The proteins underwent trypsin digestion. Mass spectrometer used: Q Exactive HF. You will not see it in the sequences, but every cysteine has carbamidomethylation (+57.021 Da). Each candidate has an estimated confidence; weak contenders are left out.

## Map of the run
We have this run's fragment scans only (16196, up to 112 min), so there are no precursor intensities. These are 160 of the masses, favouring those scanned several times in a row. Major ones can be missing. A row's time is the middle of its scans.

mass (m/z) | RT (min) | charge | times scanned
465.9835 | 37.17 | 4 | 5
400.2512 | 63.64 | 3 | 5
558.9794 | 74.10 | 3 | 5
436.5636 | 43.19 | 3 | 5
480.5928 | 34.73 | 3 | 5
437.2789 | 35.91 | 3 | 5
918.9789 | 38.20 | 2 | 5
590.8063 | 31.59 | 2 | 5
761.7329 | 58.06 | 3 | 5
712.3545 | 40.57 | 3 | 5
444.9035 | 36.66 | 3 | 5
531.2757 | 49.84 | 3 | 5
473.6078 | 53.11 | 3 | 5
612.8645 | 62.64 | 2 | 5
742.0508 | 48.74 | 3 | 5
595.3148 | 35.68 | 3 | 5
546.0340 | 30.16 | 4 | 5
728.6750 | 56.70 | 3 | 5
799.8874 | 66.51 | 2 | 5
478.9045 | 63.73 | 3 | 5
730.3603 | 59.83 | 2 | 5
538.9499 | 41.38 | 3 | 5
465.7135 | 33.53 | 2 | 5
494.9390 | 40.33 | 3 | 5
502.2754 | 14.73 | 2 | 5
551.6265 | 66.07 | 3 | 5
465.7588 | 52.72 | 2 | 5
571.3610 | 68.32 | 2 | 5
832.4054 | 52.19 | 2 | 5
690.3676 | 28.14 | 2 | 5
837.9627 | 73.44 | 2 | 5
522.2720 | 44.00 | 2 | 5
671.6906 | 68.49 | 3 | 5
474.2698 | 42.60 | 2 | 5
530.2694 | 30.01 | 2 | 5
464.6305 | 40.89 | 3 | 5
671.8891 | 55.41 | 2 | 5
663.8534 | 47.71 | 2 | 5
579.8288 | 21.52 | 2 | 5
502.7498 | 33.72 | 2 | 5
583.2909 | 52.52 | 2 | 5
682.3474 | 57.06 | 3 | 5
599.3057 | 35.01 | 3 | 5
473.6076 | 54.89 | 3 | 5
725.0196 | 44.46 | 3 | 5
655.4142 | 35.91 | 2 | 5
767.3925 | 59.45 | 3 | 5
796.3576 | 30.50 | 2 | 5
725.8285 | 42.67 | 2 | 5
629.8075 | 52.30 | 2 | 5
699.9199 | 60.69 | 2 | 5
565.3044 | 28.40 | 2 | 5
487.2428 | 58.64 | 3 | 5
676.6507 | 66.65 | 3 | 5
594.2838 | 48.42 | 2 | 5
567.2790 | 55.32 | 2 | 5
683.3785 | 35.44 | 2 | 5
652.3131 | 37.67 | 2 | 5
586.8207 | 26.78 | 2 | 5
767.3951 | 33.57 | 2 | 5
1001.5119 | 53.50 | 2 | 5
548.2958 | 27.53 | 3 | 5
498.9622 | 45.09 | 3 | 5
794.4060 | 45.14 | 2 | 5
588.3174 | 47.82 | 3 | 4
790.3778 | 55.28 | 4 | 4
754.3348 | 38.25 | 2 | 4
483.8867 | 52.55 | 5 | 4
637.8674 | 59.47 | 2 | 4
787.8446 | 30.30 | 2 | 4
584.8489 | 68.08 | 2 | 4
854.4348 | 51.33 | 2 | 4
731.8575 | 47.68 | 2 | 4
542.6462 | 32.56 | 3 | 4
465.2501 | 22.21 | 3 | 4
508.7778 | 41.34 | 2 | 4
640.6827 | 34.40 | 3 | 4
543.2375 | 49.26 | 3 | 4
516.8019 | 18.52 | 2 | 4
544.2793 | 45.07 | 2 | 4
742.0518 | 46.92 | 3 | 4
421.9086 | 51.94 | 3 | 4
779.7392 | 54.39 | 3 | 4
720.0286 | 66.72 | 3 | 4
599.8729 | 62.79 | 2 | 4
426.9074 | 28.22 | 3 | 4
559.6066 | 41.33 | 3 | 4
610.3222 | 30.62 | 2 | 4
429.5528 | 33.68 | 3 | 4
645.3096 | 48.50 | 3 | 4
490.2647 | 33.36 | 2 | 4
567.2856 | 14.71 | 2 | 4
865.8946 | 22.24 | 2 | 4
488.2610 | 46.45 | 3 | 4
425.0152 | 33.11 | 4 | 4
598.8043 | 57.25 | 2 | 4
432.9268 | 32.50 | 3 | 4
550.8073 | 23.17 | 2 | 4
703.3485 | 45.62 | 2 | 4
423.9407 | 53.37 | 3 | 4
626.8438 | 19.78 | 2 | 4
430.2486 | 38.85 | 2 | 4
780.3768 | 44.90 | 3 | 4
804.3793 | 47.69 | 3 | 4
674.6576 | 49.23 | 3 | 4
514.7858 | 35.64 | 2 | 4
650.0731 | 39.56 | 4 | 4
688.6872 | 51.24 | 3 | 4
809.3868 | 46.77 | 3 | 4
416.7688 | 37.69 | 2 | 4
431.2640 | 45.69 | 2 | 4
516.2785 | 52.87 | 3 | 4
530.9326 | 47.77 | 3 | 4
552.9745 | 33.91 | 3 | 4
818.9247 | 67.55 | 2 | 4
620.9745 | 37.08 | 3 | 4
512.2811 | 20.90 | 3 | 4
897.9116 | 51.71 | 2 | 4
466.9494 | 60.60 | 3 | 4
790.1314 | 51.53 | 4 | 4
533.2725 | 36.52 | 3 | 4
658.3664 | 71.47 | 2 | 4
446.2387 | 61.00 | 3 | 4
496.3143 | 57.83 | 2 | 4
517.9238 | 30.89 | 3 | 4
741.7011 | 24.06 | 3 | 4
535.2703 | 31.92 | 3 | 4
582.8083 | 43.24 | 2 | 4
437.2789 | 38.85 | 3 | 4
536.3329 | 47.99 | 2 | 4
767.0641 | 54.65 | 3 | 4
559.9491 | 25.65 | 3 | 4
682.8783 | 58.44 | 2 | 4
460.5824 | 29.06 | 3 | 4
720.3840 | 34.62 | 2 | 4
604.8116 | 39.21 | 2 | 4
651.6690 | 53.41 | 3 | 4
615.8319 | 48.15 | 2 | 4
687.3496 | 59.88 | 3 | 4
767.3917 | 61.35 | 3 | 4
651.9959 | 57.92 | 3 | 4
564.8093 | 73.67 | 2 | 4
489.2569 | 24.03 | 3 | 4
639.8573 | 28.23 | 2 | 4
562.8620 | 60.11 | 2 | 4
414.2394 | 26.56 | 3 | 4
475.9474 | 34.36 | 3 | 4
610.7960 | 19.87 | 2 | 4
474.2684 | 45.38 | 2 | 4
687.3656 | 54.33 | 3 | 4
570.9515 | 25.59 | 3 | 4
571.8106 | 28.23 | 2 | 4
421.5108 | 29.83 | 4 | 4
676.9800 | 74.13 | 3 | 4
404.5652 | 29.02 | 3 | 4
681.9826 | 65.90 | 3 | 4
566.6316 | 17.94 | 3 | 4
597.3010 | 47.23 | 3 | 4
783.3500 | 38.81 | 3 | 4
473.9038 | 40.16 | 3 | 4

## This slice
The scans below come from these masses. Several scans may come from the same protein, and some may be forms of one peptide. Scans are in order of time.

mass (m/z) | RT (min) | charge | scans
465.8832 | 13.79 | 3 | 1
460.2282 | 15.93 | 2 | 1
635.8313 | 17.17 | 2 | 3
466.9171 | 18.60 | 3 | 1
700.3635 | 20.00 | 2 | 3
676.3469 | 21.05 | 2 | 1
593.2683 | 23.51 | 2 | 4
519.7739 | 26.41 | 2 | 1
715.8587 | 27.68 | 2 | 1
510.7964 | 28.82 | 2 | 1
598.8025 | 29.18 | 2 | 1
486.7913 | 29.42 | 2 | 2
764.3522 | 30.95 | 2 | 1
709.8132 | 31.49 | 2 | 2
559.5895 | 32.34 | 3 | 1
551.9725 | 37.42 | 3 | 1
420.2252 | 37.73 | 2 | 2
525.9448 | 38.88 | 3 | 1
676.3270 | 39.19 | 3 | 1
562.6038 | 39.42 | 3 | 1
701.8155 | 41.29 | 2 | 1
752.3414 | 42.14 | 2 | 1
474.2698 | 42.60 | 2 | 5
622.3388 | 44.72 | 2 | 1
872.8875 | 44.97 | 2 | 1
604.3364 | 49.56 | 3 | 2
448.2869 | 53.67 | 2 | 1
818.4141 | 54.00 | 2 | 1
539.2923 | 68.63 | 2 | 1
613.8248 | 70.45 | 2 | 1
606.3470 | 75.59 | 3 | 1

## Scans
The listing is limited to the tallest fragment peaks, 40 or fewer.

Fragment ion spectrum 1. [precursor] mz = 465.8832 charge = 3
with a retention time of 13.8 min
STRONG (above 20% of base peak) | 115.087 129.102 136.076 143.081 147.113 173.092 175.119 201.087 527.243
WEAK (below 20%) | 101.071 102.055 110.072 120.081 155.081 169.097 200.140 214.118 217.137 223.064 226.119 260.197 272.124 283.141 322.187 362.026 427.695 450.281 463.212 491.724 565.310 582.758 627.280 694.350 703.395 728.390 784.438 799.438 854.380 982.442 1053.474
What each peak is:
175.119	y1
322.187	y2
450.281	y3
565.310	y4
694.350	y5
854.380	y6
427.695	y6++
463.212	y7++
982.442	y8
491.724	y8++
1053.474	y9
527.243	y9++
627.280	y11++
143.081	b2
214.118	b3
582.758	y10-H2O++
115.087	a2
173.092	int. AE-CO
201.087	int. AE
272.124	int. AAE
102.055	Imm-E
120.081	Imm-F
Sequence: AAAEAGACEDKFR
Confidence: almost certain

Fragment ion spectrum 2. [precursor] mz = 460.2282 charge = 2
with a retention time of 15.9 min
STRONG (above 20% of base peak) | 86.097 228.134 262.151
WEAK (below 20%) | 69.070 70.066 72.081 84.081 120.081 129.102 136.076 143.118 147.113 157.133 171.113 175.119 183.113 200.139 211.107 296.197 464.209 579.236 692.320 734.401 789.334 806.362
What each peak is:
175.119	y1
262.151	y2
464.209	y4
579.236	y5
692.320	y6
806.362	y7
228.134	b2
789.334	y7-NH3
211.107	b2-NH3
200.139	a2
86.097	Imm-L/I
Sequence: INIDSDSR
Confidence: almost certain

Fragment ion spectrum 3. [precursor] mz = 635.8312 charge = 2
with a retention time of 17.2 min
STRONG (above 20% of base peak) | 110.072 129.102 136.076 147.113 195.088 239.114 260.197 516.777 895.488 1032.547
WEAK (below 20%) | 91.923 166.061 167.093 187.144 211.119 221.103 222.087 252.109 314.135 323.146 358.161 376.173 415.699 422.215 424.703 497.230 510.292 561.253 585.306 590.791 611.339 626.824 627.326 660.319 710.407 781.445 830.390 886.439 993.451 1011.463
What each peak is:
147.113	y1
260.197	y2
510.292	y4
611.339	y5
710.407	y6
781.445	y7
895.488	y8
1032.547	y9
516.777	y9++
585.306	y10++
239.114	b2
376.173	b3
561.253	b5
660.319	b6
424.703	b8++
1011.463	b9
129.102	y1-H2O
221.103	b2-H2O
358.161	b3-H2O
830.390	b8-H2O
415.699	b8-H2O++
993.451	b9-H2O
497.230	b9-H2O++
211.119	a2
626.824	precursor-H2O++
252.109	int. HN
323.146	int. HNA
422.215	int. HNAV
110.072	Imm-H
136.076	Imm-Y
627.326	precursor-H2O++ isotope
Sequence: THHNAVTSYLK
Confidence: almost certain

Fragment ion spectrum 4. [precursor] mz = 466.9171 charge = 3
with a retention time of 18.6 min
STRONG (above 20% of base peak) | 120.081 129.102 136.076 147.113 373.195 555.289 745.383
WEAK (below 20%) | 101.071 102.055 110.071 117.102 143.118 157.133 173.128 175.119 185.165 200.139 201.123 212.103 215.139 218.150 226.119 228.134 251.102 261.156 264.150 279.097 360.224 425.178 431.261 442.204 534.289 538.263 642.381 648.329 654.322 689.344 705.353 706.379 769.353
What each peak is:
147.113	y1
218.150	y2
534.289	y6
648.329	y7
745.383	y8
373.195	y8++
442.204	b5
555.289	b6
129.102	y1-H2O
200.139	y2-H2O
201.123	y2-NH3
425.178	b5-NH3
538.263	b6-NH3
101.071	a2
Sequence: AGAQNIVPNSTGAAK
Confidence: almost certain

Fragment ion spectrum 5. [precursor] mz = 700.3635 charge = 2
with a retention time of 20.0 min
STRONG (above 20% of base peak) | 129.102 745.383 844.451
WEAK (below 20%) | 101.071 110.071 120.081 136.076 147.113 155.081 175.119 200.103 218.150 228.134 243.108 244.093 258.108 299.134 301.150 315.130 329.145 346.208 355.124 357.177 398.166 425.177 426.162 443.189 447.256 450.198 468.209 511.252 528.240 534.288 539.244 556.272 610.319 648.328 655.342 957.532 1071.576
Compared with scan 4, this peptide measures about 0.98 Da heavier. Recurring here: scan 4's y1, y2, y6, y7 and y8. Moved by the same mass: that scan's b5 to 443.189, b6 to 556.272.
What each peak is:
147.113	y1
218.150	y2
346.208	y4
447.256	y5
534.288	y6
648.328	y7
745.383	y8
844.451	y9
957.532	y10
1071.576	y11
200.103	b3
329.145	b4
443.189	b5
556.272	b6
655.342	b7
129.102	y1-H2O
425.177	b5-H2O
426.162	b5-NH3
539.244	b6-NH3
101.071	a2
301.150	a4
228.134	int. NI
244.093	int. Q[Deamidated]N
258.108	int. GAQ[Deamidated]
299.134	int. PNS
315.130	int. AQ[Deamidated]N
357.177	int. Q[Deamidated]NI
528.240	int. PNSTGA
Sequence: AGAQ[Deamidated]NIVPNSTGAAK
Confidence: almost certain

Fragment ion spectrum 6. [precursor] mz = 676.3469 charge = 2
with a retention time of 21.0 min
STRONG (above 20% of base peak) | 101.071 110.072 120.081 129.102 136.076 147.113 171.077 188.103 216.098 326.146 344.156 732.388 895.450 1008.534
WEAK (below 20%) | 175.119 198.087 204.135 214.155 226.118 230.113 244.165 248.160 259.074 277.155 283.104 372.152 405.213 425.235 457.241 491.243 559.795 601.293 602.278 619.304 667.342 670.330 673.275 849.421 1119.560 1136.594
What each peak is:
147.113	y1
248.160	y2
491.243	y4
619.304	y5
732.388	y6
895.450	y7
1008.534	y8
1136.594	y9
216.098	b2
344.156	b3
457.241	b4
129.102	y1-H2O
601.293	y5-H2O
602.278	y5-NH3
1119.560	y9-NH3
559.795	y9-H2O++
198.087	b2-H2O
326.146	b3-H2O
188.103	a2
667.342	precursor-H2O++
230.113	int. TQ
277.155	int. IY
372.152	int. QNE
405.213	int. QIY
101.071	Imm-Q
136.076	Imm-Y
Sequence: NTQIYIQNETK
Confidence: almost certain

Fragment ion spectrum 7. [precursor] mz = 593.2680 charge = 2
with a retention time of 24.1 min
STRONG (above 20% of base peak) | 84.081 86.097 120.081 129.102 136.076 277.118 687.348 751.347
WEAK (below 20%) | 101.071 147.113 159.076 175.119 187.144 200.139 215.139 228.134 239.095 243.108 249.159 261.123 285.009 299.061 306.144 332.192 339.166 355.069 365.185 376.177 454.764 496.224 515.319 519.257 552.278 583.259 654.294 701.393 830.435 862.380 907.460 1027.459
What each peak is:
147.113	y1
365.185	y3
496.224	y4
583.259	y5
654.294	y6
751.347	y7
376.177	y7++
1027.459	y9
159.076	b2
306.144	b3
129.102	y1-H2O
200.139	y2-H2O
519.257	y5-CH4SO
687.348	y7-CH4SO
862.380	y8-H2O
84.081	Imm-K-NH3
120.081	Imm-F
Sequence: SAFEPASMM[Oxidation]AK
Confidence: highly likely

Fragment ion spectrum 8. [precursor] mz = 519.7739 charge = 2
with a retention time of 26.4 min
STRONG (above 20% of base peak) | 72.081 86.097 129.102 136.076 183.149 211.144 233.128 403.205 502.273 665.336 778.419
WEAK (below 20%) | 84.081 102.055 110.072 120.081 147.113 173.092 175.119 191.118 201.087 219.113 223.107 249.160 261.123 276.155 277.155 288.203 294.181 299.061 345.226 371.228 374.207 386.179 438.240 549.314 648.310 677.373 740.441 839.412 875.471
What each peak is:
175.119	y1
403.205	y4
502.273	y5
665.336	y6
778.419	y7
875.471	y8
438.240	y8++
261.123	b2
374.207	b3
386.179	y4-NH3
648.310	y6-NH3
233.128	a2
183.149	int. PI-CO
211.144	int. PI
249.160	int. IY-CO
277.155	int. IY
72.081	Imm-V
86.097	Imm-L/I
136.076	Imm-Y
Sequence: YPIYVGGNR
Confidence: highly likely

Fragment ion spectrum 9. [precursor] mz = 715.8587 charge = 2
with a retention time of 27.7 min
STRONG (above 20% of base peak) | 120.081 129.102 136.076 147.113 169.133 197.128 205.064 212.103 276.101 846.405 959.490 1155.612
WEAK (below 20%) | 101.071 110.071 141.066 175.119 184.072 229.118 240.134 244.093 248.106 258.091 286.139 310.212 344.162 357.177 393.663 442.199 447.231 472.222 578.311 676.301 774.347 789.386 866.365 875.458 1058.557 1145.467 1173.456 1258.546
What each peak is:
175.119	y1
447.231	y5
676.301	y7
789.386	y8
846.405	y9
959.490	y10
1058.557	y11
1155.612	y12
578.311	y12++
205.064	b2
276.101	b3
472.222	b5
141.066	b2-CH4SO
212.103	b3-CH4SO
258.091	b3-H2O
248.106	a3
169.133	int. PV-CO
197.128	int. PV
310.212	int. PVI
Sequence: M[Oxidation]GAPVIGINDSGGAR
Confidence: almost certain

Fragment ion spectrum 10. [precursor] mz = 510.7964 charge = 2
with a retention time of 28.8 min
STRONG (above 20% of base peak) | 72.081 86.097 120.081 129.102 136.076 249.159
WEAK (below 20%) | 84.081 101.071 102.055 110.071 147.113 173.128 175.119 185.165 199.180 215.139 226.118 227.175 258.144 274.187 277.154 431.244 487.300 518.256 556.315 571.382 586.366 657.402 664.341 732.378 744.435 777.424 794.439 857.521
What each peak is:
175.119	y1
274.187	y2
487.300	y4
586.366	y5
657.402	y6
744.435	y7
857.521	y8
277.154	b2
249.159	a2
258.144	int. SAV
72.081	Imm-V
86.097	Imm-L/I
136.076	Imm-Y
Sequence: YISAVVNVR
Confidence: almost certain

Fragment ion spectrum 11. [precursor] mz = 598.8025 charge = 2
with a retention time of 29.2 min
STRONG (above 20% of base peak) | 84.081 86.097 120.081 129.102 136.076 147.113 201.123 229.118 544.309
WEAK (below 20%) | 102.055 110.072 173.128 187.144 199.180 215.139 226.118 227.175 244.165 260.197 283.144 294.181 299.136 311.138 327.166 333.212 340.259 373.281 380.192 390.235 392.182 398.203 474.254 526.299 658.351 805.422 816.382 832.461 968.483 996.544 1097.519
What each peak is:
147.113	y1
333.212	y3
390.235	y4
544.309	y6
658.351	y7
805.422	y8
968.483	y9
1097.519	y10
229.118	b2
392.182	b3
129.102	y1-H2O
526.299	y6-H2O
201.123	a2
283.144	int. YF-CO
299.136	int. PGGS
311.138	int. YF
398.203	int. PGGSV
84.081	Imm-K-NH3
102.055	Imm-E
120.081	Imm-F
136.076	Imm-Y
Sequence: VEYFNPGGSVK
Confidence: almost certain

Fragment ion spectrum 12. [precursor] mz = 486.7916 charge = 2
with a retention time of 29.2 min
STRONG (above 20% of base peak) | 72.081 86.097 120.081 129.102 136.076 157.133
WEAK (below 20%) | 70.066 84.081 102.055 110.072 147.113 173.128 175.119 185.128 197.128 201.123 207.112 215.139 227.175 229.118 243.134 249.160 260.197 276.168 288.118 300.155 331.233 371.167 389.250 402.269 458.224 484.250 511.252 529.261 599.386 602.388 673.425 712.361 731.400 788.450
What each peak is:
147.113	y1
260.197	y2
331.233	y3
402.269	y4
602.388	y6
673.425	y7
788.450	y8
185.128	b2
300.155	b3
129.102	y1-H2O
157.133	a2
173.128	int. TV-CO
201.123	int. TV
229.118	int. LD
288.118	int. DAT
72.081	Imm-V
84.081	Imm-K-NH3
86.097	Imm-L/I
Sequence: ALDATVAAIK
Confidence: almost certain

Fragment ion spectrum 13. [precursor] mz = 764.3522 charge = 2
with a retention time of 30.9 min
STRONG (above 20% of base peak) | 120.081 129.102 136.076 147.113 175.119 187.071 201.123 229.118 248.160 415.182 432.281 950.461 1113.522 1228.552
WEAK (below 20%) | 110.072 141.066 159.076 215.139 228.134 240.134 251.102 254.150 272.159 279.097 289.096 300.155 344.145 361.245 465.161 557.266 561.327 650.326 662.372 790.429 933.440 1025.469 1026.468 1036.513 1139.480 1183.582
What each peak is:
147.113	y1
248.160	y2
361.245	y3
432.281	y4
561.327	y5
662.372	y6
790.429	y7
950.461	y8
1113.522	y9
557.266	y9++
1228.552	y10
187.071	b2
300.155	b3
415.182	b4
129.102	y1-H2O
933.440	y8-NH3
159.076	a2
272.159	a3
201.123	int. DI-CO
215.139	int. LT
229.118	int. DI
251.102	int. DY-CO
279.097	int. DY
289.096	int. CQ
344.145	int. DID
136.076	Imm-Y
Sequence: ADIDYCQTEALTK
Confidence: almost certain

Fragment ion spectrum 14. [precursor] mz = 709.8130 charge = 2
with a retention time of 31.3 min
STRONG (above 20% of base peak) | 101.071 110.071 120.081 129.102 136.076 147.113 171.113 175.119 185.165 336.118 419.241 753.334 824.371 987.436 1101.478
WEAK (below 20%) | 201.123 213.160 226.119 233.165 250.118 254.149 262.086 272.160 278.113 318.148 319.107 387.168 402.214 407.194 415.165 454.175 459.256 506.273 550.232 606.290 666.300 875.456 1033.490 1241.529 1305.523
What each peak is:
175.119	y1
419.241	y3
506.273	y4
824.371	y7
987.436	y8
1101.478	y9
171.113	b2
318.148	b3
402.214	y3-NH3
1241.529	y11-CH4SO
254.149	b3-CH4SO
415.165	b4-NH3
250.118	int. NY-CO
262.086	int. M[Oxidation]N
278.113	int. NY
319.107	int. GM[Oxidation]N
120.081	Imm-F
136.076	Imm-Y
Sequence: IGM[Oxidation]NYASCSPFR
Confidence: almost certain

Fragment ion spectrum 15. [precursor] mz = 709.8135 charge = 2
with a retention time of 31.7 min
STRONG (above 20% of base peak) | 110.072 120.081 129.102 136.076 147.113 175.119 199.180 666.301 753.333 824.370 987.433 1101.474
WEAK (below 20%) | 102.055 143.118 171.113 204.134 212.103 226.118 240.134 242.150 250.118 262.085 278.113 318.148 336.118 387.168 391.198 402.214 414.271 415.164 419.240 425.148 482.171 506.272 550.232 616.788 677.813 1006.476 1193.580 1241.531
The same precursor as scan 14 and at about the same time. The peaks in common include scan 14's b2, b3, y1, y3, y4, y7, y8 and y9.
What each peak is:
175.119	y1
419.240	y3
506.272	y4
824.370	y7
987.433	y8
1101.474	y9
171.113	b2
318.148	b3
402.214	y3-NH3
1241.531	y11-CH4SO
415.164	b4-NH3
143.118	a2
677.813	precursor-CH4SO++
250.118	int. NY-CO
262.085	int. M[Oxidation]N
278.113	int. NY
425.148	int. M[Oxidation]NY
482.171	int. GM[Oxidation]NY
120.081	Imm-F
136.076	Imm-Y
Sequence: IGM[Oxidation]NYASCSPFR
Confidence: almost certain

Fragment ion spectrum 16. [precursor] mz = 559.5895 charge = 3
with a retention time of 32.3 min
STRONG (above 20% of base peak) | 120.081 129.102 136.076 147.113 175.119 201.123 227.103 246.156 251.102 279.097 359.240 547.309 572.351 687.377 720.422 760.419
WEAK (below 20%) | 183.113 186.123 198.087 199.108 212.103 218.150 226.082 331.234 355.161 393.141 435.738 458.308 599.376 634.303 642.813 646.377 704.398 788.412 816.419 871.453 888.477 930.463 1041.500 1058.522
What each peak is:
175.119	y1
246.156	y2
359.240	y3
458.308	y4
572.351	y5
687.377	y6
816.419	y7
930.463	y8
1058.522	y9
642.813	y11++
279.097	b2
393.141	b3
1041.500	y9-NH3
634.303	y11-NH3++
251.102	a2
199.108	int. PE-CO
212.103	int. NP
227.103	int. PE
355.161	int. PEQ
136.076	Imm-Y
Sequence: DYNPEQNEDNVLAR
Confidence: almost certain

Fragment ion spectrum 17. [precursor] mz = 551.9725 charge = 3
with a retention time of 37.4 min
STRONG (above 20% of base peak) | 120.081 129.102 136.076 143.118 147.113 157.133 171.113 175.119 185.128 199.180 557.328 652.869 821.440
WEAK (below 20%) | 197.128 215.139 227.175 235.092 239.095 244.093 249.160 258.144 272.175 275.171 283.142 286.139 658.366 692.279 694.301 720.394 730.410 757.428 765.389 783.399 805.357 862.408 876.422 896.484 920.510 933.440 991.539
What each peak is:
175.119	y1
658.366	y6
757.428	y7
783.399	b7
896.484	b8
765.389	b7-H2O
Sequence: RPELDATIVANNIAR selected as M+1
Confidence: more likely than not

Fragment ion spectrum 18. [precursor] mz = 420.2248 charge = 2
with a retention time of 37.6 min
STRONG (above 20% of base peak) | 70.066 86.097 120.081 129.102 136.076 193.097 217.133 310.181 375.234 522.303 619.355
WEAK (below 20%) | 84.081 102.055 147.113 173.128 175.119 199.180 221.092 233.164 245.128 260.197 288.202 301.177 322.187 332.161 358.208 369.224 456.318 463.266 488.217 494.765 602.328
What each peak is:
175.119	y1
288.202	y2
375.234	y3
522.303	y4
619.355	y5
310.181	y5++
221.092	b2
358.208	y3-NH3
602.328	y5-NH3
301.177	y5-H2O++
193.097	a2
217.133	int. PF-CO
245.128	int. PF
332.161	int. PFS
70.066	Imm-P
86.097	Imm-L/I
120.081	Imm-F
136.076	Imm-Y
Sequence: GYPFSLR
Confidence: more likely than not

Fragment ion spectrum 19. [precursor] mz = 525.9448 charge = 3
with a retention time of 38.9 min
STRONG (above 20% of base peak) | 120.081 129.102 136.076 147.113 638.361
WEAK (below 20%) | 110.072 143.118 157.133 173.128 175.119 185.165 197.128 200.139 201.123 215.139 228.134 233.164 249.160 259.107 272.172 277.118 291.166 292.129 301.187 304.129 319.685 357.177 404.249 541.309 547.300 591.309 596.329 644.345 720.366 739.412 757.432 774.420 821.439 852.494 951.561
What each peak is:
147.113	y1
291.166	y3
404.249	y4
541.309	y5
638.361	y6
319.685	y6++
739.412	y7
852.494	y8
951.561	y9
129.102	y1-H2O
197.128	int. IT-H2O
215.139	int. IT
292.129	int. YQ
357.177	int. QEV
110.072	Imm-H
120.081	Imm-F
136.076	Imm-Y
Sequence: FGYQEVITPHIGSK
Confidence: almost certain

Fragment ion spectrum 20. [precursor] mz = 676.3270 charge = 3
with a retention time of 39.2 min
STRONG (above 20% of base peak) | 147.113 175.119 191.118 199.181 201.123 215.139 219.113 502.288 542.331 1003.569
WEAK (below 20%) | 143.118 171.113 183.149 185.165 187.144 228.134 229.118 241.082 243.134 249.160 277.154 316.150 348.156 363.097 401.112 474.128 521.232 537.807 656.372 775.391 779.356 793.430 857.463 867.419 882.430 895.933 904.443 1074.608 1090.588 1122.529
What each peak is:
147.113	y1
542.331	y5
656.372	y6
793.430	y7
1003.569	y9
502.288	y9++
1074.608	y10
537.807	y10++
775.391	y14++
904.443	y16++
219.113	b2
348.156	b3
191.118	a2
201.123	int. DL-CO
228.134	int. NL
229.118	int. DL
316.150	int. SDL
363.097	int. CSD
Sequence: AFEECSDLAPLHNPANLK selected as M+1
Confidence: almost certain

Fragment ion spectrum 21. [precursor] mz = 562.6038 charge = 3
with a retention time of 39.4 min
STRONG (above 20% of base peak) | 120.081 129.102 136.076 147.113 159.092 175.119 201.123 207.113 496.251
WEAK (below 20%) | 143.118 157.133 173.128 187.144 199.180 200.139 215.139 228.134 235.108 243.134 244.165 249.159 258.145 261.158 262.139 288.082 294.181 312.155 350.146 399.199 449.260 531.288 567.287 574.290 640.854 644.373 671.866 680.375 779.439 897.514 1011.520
What each peak is:
147.113	y1
262.139	y2
399.199	y3
496.251	y4
567.287	y5
680.375	y6
779.439	y7
235.108	b2
129.102	y1-H2O
207.113	a2
200.139	int. QV-CO
228.134	int. QV
288.082	int. DDG
350.146	int. PHD
136.076	Imm-Y
159.092	Imm-W
Sequence: AYWDDGAQVLAPHDK
Confidence: almost certain

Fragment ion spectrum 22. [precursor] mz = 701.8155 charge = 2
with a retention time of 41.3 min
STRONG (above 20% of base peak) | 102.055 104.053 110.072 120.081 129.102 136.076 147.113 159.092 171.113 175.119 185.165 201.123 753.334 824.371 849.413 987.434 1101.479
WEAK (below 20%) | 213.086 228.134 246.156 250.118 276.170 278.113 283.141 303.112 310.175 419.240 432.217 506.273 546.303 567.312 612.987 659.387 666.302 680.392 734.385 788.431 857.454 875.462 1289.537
Relative to scan 14, this peptide measures about 15.99 Da lighter. The peaks in common include scan 14's b2, y1, y3, y4, y7, y8 and y9.
What each peak is:
175.119	y1
419.240	y3
506.273	y4
666.302	y5
753.334	y6
824.371	y7
987.434	y8
1101.479	y9
1289.537	y11
171.113	b2
250.118	int. NY-CO
278.113	int. NY
303.112	int. GMN
104.053	Imm-M
120.081	Imm-F
136.076	Imm-Y
Sequence: IGMNYASCSPFR
Confidence: almost certain

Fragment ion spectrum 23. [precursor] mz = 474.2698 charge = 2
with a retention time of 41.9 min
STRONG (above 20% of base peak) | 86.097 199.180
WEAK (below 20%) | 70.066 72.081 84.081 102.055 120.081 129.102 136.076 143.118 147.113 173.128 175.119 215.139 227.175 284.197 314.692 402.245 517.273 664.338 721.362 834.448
What each peak is:
175.119	y1
402.245	y3
517.273	y4
664.338	y5
721.362	y6
834.448	y7
227.175	b2
284.197	b3
199.180	a2
86.097	Imm-L/I
120.081	Imm-F
Sequence: IIGFDNIR
Confidence: almost certain

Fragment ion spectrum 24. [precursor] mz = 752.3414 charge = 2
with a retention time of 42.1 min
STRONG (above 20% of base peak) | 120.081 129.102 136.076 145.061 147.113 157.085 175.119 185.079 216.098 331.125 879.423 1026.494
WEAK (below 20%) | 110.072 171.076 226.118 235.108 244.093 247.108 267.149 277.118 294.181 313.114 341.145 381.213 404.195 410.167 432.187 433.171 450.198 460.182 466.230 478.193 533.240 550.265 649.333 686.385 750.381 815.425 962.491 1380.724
What each peak is:
147.113	y1
550.265	y4
649.333	y5
750.381	y6
879.423	y7
1026.494	y8
145.061	b2
216.098	b3
331.125	b4
478.193	b5
129.102	y1-H2O
277.118	y2-NH3
404.195	y3-H2O
533.240	y4-NH3
686.385	y6-CH4SO
815.425	y7-CH4SO
962.491	y8-CH4SO
313.114	b4-H2O
460.182	b5-H2O
450.198	a5
244.093	int. GAD
120.081	Imm-F
Sequence: SGADFFETVQQM[Oxidation]K
Confidence: almost certain

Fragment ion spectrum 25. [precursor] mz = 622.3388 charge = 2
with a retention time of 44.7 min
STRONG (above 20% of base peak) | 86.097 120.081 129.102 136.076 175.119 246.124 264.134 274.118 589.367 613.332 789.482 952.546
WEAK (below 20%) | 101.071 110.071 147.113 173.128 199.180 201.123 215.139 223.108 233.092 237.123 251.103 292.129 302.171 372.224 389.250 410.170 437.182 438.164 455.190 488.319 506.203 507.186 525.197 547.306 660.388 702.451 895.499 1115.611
What each peak is:
175.119	y1
389.250	y3
488.319	y4
589.367	y5
702.451	y6
789.482	y7
952.546	y8
1115.611	y9
292.129	b2
455.190	b3
372.224	y3-NH3
274.118	b2-H2O
437.182	b3-H2O
438.164	b3-NH3
525.197	b4-NH3
101.071	a1
264.134	a2
613.332	precursor-H2O++
173.128	int. SL-CO
201.123	int. SL
215.139	int. LT
223.108	int. YS-CO
233.092	int. YS-H2O
251.103	int. YS
302.171	int. SLT
86.097	Imm-L/I
136.076	Imm-Y
Sequence: QYYSLTVLTR
Confidence: almost certain

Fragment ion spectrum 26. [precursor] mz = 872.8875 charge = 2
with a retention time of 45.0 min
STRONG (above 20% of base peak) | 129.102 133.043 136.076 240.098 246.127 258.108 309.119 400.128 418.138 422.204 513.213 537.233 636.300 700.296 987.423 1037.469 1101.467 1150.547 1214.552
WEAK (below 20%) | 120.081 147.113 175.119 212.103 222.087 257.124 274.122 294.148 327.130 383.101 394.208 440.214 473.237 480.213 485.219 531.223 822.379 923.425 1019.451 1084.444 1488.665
What each peak is:
147.113	y1
294.148	y2
480.213	y4
537.233	y5
700.296	y6
987.423	y8
1101.467	y9
1214.552	y10
258.108	b2
418.138	b3
531.223	b4
129.102	y1-H2O
473.237	y5-CH4SO
636.300	y6-CH4SO
822.379	y7-CH4SO
923.425	y8-CH4SO
1037.469	y9-CH4SO
1084.444	y9-NH3
1150.547	y10-CH4SO
240.098	b2-H2O
400.128	b3-H2O
513.213	b4-H2O
246.127	int. CI-CO
274.122	int. CI
133.043	Imm-C(cam)
136.076	Imm-Y
Sequence: EQCIINTWYGGEM[Oxidation]K
Confidence: almost certain

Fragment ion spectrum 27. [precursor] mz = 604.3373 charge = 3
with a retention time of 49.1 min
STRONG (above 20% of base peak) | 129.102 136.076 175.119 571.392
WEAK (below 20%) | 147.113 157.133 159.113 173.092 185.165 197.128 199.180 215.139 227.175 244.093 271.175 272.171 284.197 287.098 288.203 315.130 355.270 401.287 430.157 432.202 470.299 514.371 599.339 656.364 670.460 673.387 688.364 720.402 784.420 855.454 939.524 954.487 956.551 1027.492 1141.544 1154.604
What each peak is:
175.119	y1
288.203	y2
401.287	y3
514.371	y4
571.392	y5
670.460	y6
956.551	y9
355.270	b3
470.299	b4
599.339	b5
656.364	b6
784.420	b7
855.454	b8
1141.544	b11
271.175	y2-NH3
939.524	y9-NH3
199.180	int. IL-CO
227.175	int. IL
244.093	int. AGD
284.197	int. GLL
287.098	int. GDN
315.130	int. EGQ
430.157	int. DEGQ
Sequence: KILDEGQAGDNVGLLLR
Confidence: almost certain

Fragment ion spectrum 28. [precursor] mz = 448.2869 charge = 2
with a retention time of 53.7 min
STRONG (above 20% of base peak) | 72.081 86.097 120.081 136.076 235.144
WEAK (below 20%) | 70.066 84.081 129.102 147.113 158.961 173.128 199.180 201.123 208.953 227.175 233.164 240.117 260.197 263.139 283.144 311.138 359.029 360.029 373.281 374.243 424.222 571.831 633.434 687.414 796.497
What each peak is:
147.113	y1
260.197	y2
373.281	y3
633.434	y5
796.497	y6
263.139	b2
129.102	y1-H2O
235.144	a2
199.180	int. II-CO
227.175	int. II
283.144	int. YF-CO
311.138	int. YF
374.243	int. FII
424.222	int. YFI
72.081	Imm-V
84.081	Imm-K-NH3
86.097	Imm-L/I
120.081	Imm-F
136.076	Imm-Y
Sequence: VYFIIIK
Confidence: less likely
Next best: VYFLLLK, less likely
I/L variants: identical fragment masses.
Protein: Uncharacterized protein (A0A452G326), if the peptide is right

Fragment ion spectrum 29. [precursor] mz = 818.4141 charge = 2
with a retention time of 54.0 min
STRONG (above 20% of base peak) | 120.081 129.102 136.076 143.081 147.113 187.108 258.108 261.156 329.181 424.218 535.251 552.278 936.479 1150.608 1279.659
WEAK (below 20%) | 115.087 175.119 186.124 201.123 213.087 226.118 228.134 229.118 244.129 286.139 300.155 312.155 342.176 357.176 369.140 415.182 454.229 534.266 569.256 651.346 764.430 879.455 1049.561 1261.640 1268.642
What each peak is:
147.113	y1
261.156	y2
424.218	y3
552.278	y4
651.346	y5
764.430	y6
879.455	y7
936.479	y8
1049.561	y9
1150.608	y10
1279.659	y11
143.081	b2
258.108	b3
357.176	b4
129.102	y1-H2O
244.129	y2-NH3
534.266	y4-H2O
535.251	y4-NH3
1261.640	y11-H2O
569.256	b6-H2O
115.087	a2
329.181	a4
201.123	int. VE-CO
228.134	int. VQ
229.118	int. VE
286.139	int. ADV
415.182	int. ADVE
136.076	Imm-Y
Sequence: AADVETLGDLVQYNK
Confidence: almost certain

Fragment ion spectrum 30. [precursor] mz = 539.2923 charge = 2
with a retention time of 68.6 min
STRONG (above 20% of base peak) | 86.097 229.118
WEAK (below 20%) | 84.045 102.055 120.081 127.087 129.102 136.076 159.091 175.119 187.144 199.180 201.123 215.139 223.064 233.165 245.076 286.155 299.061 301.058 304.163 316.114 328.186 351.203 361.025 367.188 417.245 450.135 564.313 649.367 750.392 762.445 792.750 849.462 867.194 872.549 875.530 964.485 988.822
What each peak is:
175.119	y1
304.163	y2
417.245	y3
564.313	y4
750.392	y5
849.462	y6
964.485	y7
229.118	b2
328.186	b3
367.188	y5-NH3++
201.123	a2
286.155	int. VW
84.045	Imm-E-H2O
86.097	Imm-L/I
102.055	Imm-E
120.081	Imm-F
159.091	Imm-W
Sequence: IDVWFLER
Confidence: almost certain

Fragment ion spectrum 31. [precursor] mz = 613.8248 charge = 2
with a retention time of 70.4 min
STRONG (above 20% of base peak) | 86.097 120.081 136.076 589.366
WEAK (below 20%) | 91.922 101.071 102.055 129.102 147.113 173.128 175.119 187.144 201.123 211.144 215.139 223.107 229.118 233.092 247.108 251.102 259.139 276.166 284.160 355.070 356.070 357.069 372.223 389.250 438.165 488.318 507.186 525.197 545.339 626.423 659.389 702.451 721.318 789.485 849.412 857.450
Compared with scan 25, the neutral mass is about 17.03 Da lighter. Recurring here: scan 25's y1, y3, y4, y5, y6 and y7. Moved by the same mass: scan 25's b3 to 438.165.
What each peak is:
175.119	y1
276.166	y2
389.250	y3
488.318	y4
589.366	y5
702.451	y6
789.485	y7
438.165	b3
525.197	b4
259.139	y2-NH3
372.223	y3-NH3
507.186	b4-H2O
721.318	b6-H2O
247.108	a2
173.128	int. SL-CO
187.144	int. LT-CO
201.123	int. SL
215.139	int. LT
223.107	int. YS-CO
233.092	int. YS-H2O
251.102	int. YS
86.097	Imm-L/I
101.071	Imm-Q
136.076	Imm-Y
Sequence: [Gln->pyro-Glu]-QYYSLTVLTR
Confidence: almost certain

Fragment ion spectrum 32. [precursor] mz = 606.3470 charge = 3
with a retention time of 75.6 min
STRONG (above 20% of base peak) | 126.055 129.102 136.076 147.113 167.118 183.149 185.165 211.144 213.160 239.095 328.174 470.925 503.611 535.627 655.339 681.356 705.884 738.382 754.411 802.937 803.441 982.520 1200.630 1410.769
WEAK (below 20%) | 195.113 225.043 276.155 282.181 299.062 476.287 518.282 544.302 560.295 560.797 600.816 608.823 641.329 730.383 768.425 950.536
What each peak is:
147.113	y1
276.155	y2
518.282	y4
655.339	y5
328.174	y5++
768.425	y6
982.520	y8
1200.630	y10
600.816	y10++
1410.769	y12
705.884	y12++
754.411	y13++
802.937	y14++
535.627	y14+++
213.160	b2
950.536	b9
129.102	y1-H2O
185.165	a2
167.118	int. PP-CO
183.149	int. PL-CO
195.113	int. PP
211.144	int. PL
282.181	int. PLA
476.287	int. PPPLA
641.329	int. PPLAFD
803.441	y14++ isotope
Sequence: LVPPPLAFDVLHEIEK
Confidence: almost certain

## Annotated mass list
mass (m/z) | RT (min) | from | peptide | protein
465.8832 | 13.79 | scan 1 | AAAEAGACEDKFR | -
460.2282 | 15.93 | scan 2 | INIDSDSR | -
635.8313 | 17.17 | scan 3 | THHNAVTSYLK | -
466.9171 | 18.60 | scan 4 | AGAQNIVPNSTGAAK | -
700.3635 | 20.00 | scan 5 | AGAQ[Deamidated]NIVPNSTGAAK | -
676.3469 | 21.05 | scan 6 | NTQIYIQNETK | -
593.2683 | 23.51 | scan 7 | SAFEPASMM[Oxidation]AK | -
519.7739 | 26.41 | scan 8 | YPIYVGGNR | -
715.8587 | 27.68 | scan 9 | M[Oxidation]GAPVIGINDSGGAR | -
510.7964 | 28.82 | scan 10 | YISAVVNVR | -
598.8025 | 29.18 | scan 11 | VEYFNPGGSVK | -
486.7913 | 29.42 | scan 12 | ALDATVAAIK | -
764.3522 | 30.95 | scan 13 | ADIDYCQTEALTK | -
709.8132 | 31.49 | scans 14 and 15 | IGM[Oxidation]NYASCSPFR | -
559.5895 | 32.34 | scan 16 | DYNPEQNEDNVLAR | -
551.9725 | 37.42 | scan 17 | RPELDATIVANNIAR selected as M+1 (uncertain) | -
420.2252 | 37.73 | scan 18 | GYPFSLR (uncertain) | -
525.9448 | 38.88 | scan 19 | FGYQEVITPHIGSK | -
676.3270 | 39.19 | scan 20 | AFEECSDLAPLHNPANLK selected as M+1 | -
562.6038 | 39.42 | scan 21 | AYWDDGAQVLAPHDK | -
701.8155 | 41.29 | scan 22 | IGMNYASCSPFR | -
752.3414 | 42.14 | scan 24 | SGADFFETVQQM[Oxidation]K | -
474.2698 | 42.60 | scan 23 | IIGFDNIR | -
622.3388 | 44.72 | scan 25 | QYYSLTVLTR | -
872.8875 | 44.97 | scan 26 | EQCIINTWYGGEM[Oxidation]K | -
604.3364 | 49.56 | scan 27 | KILDEGQAGDNVGLLLR | -
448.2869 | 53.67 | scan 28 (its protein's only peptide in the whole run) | VYFIIIK (only a guess) | Uncharacterized protein (A0A452G326), if the peptide is right (rests on one peptide)
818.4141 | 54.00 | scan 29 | AADVETLGDLVQYNK | -
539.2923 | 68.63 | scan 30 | IDVWFLER | -
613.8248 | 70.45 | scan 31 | [Gln->pyro-Glu]-QYYSLTVLTR | -
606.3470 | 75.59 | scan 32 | LVPPPLAFDVLHEIEK | -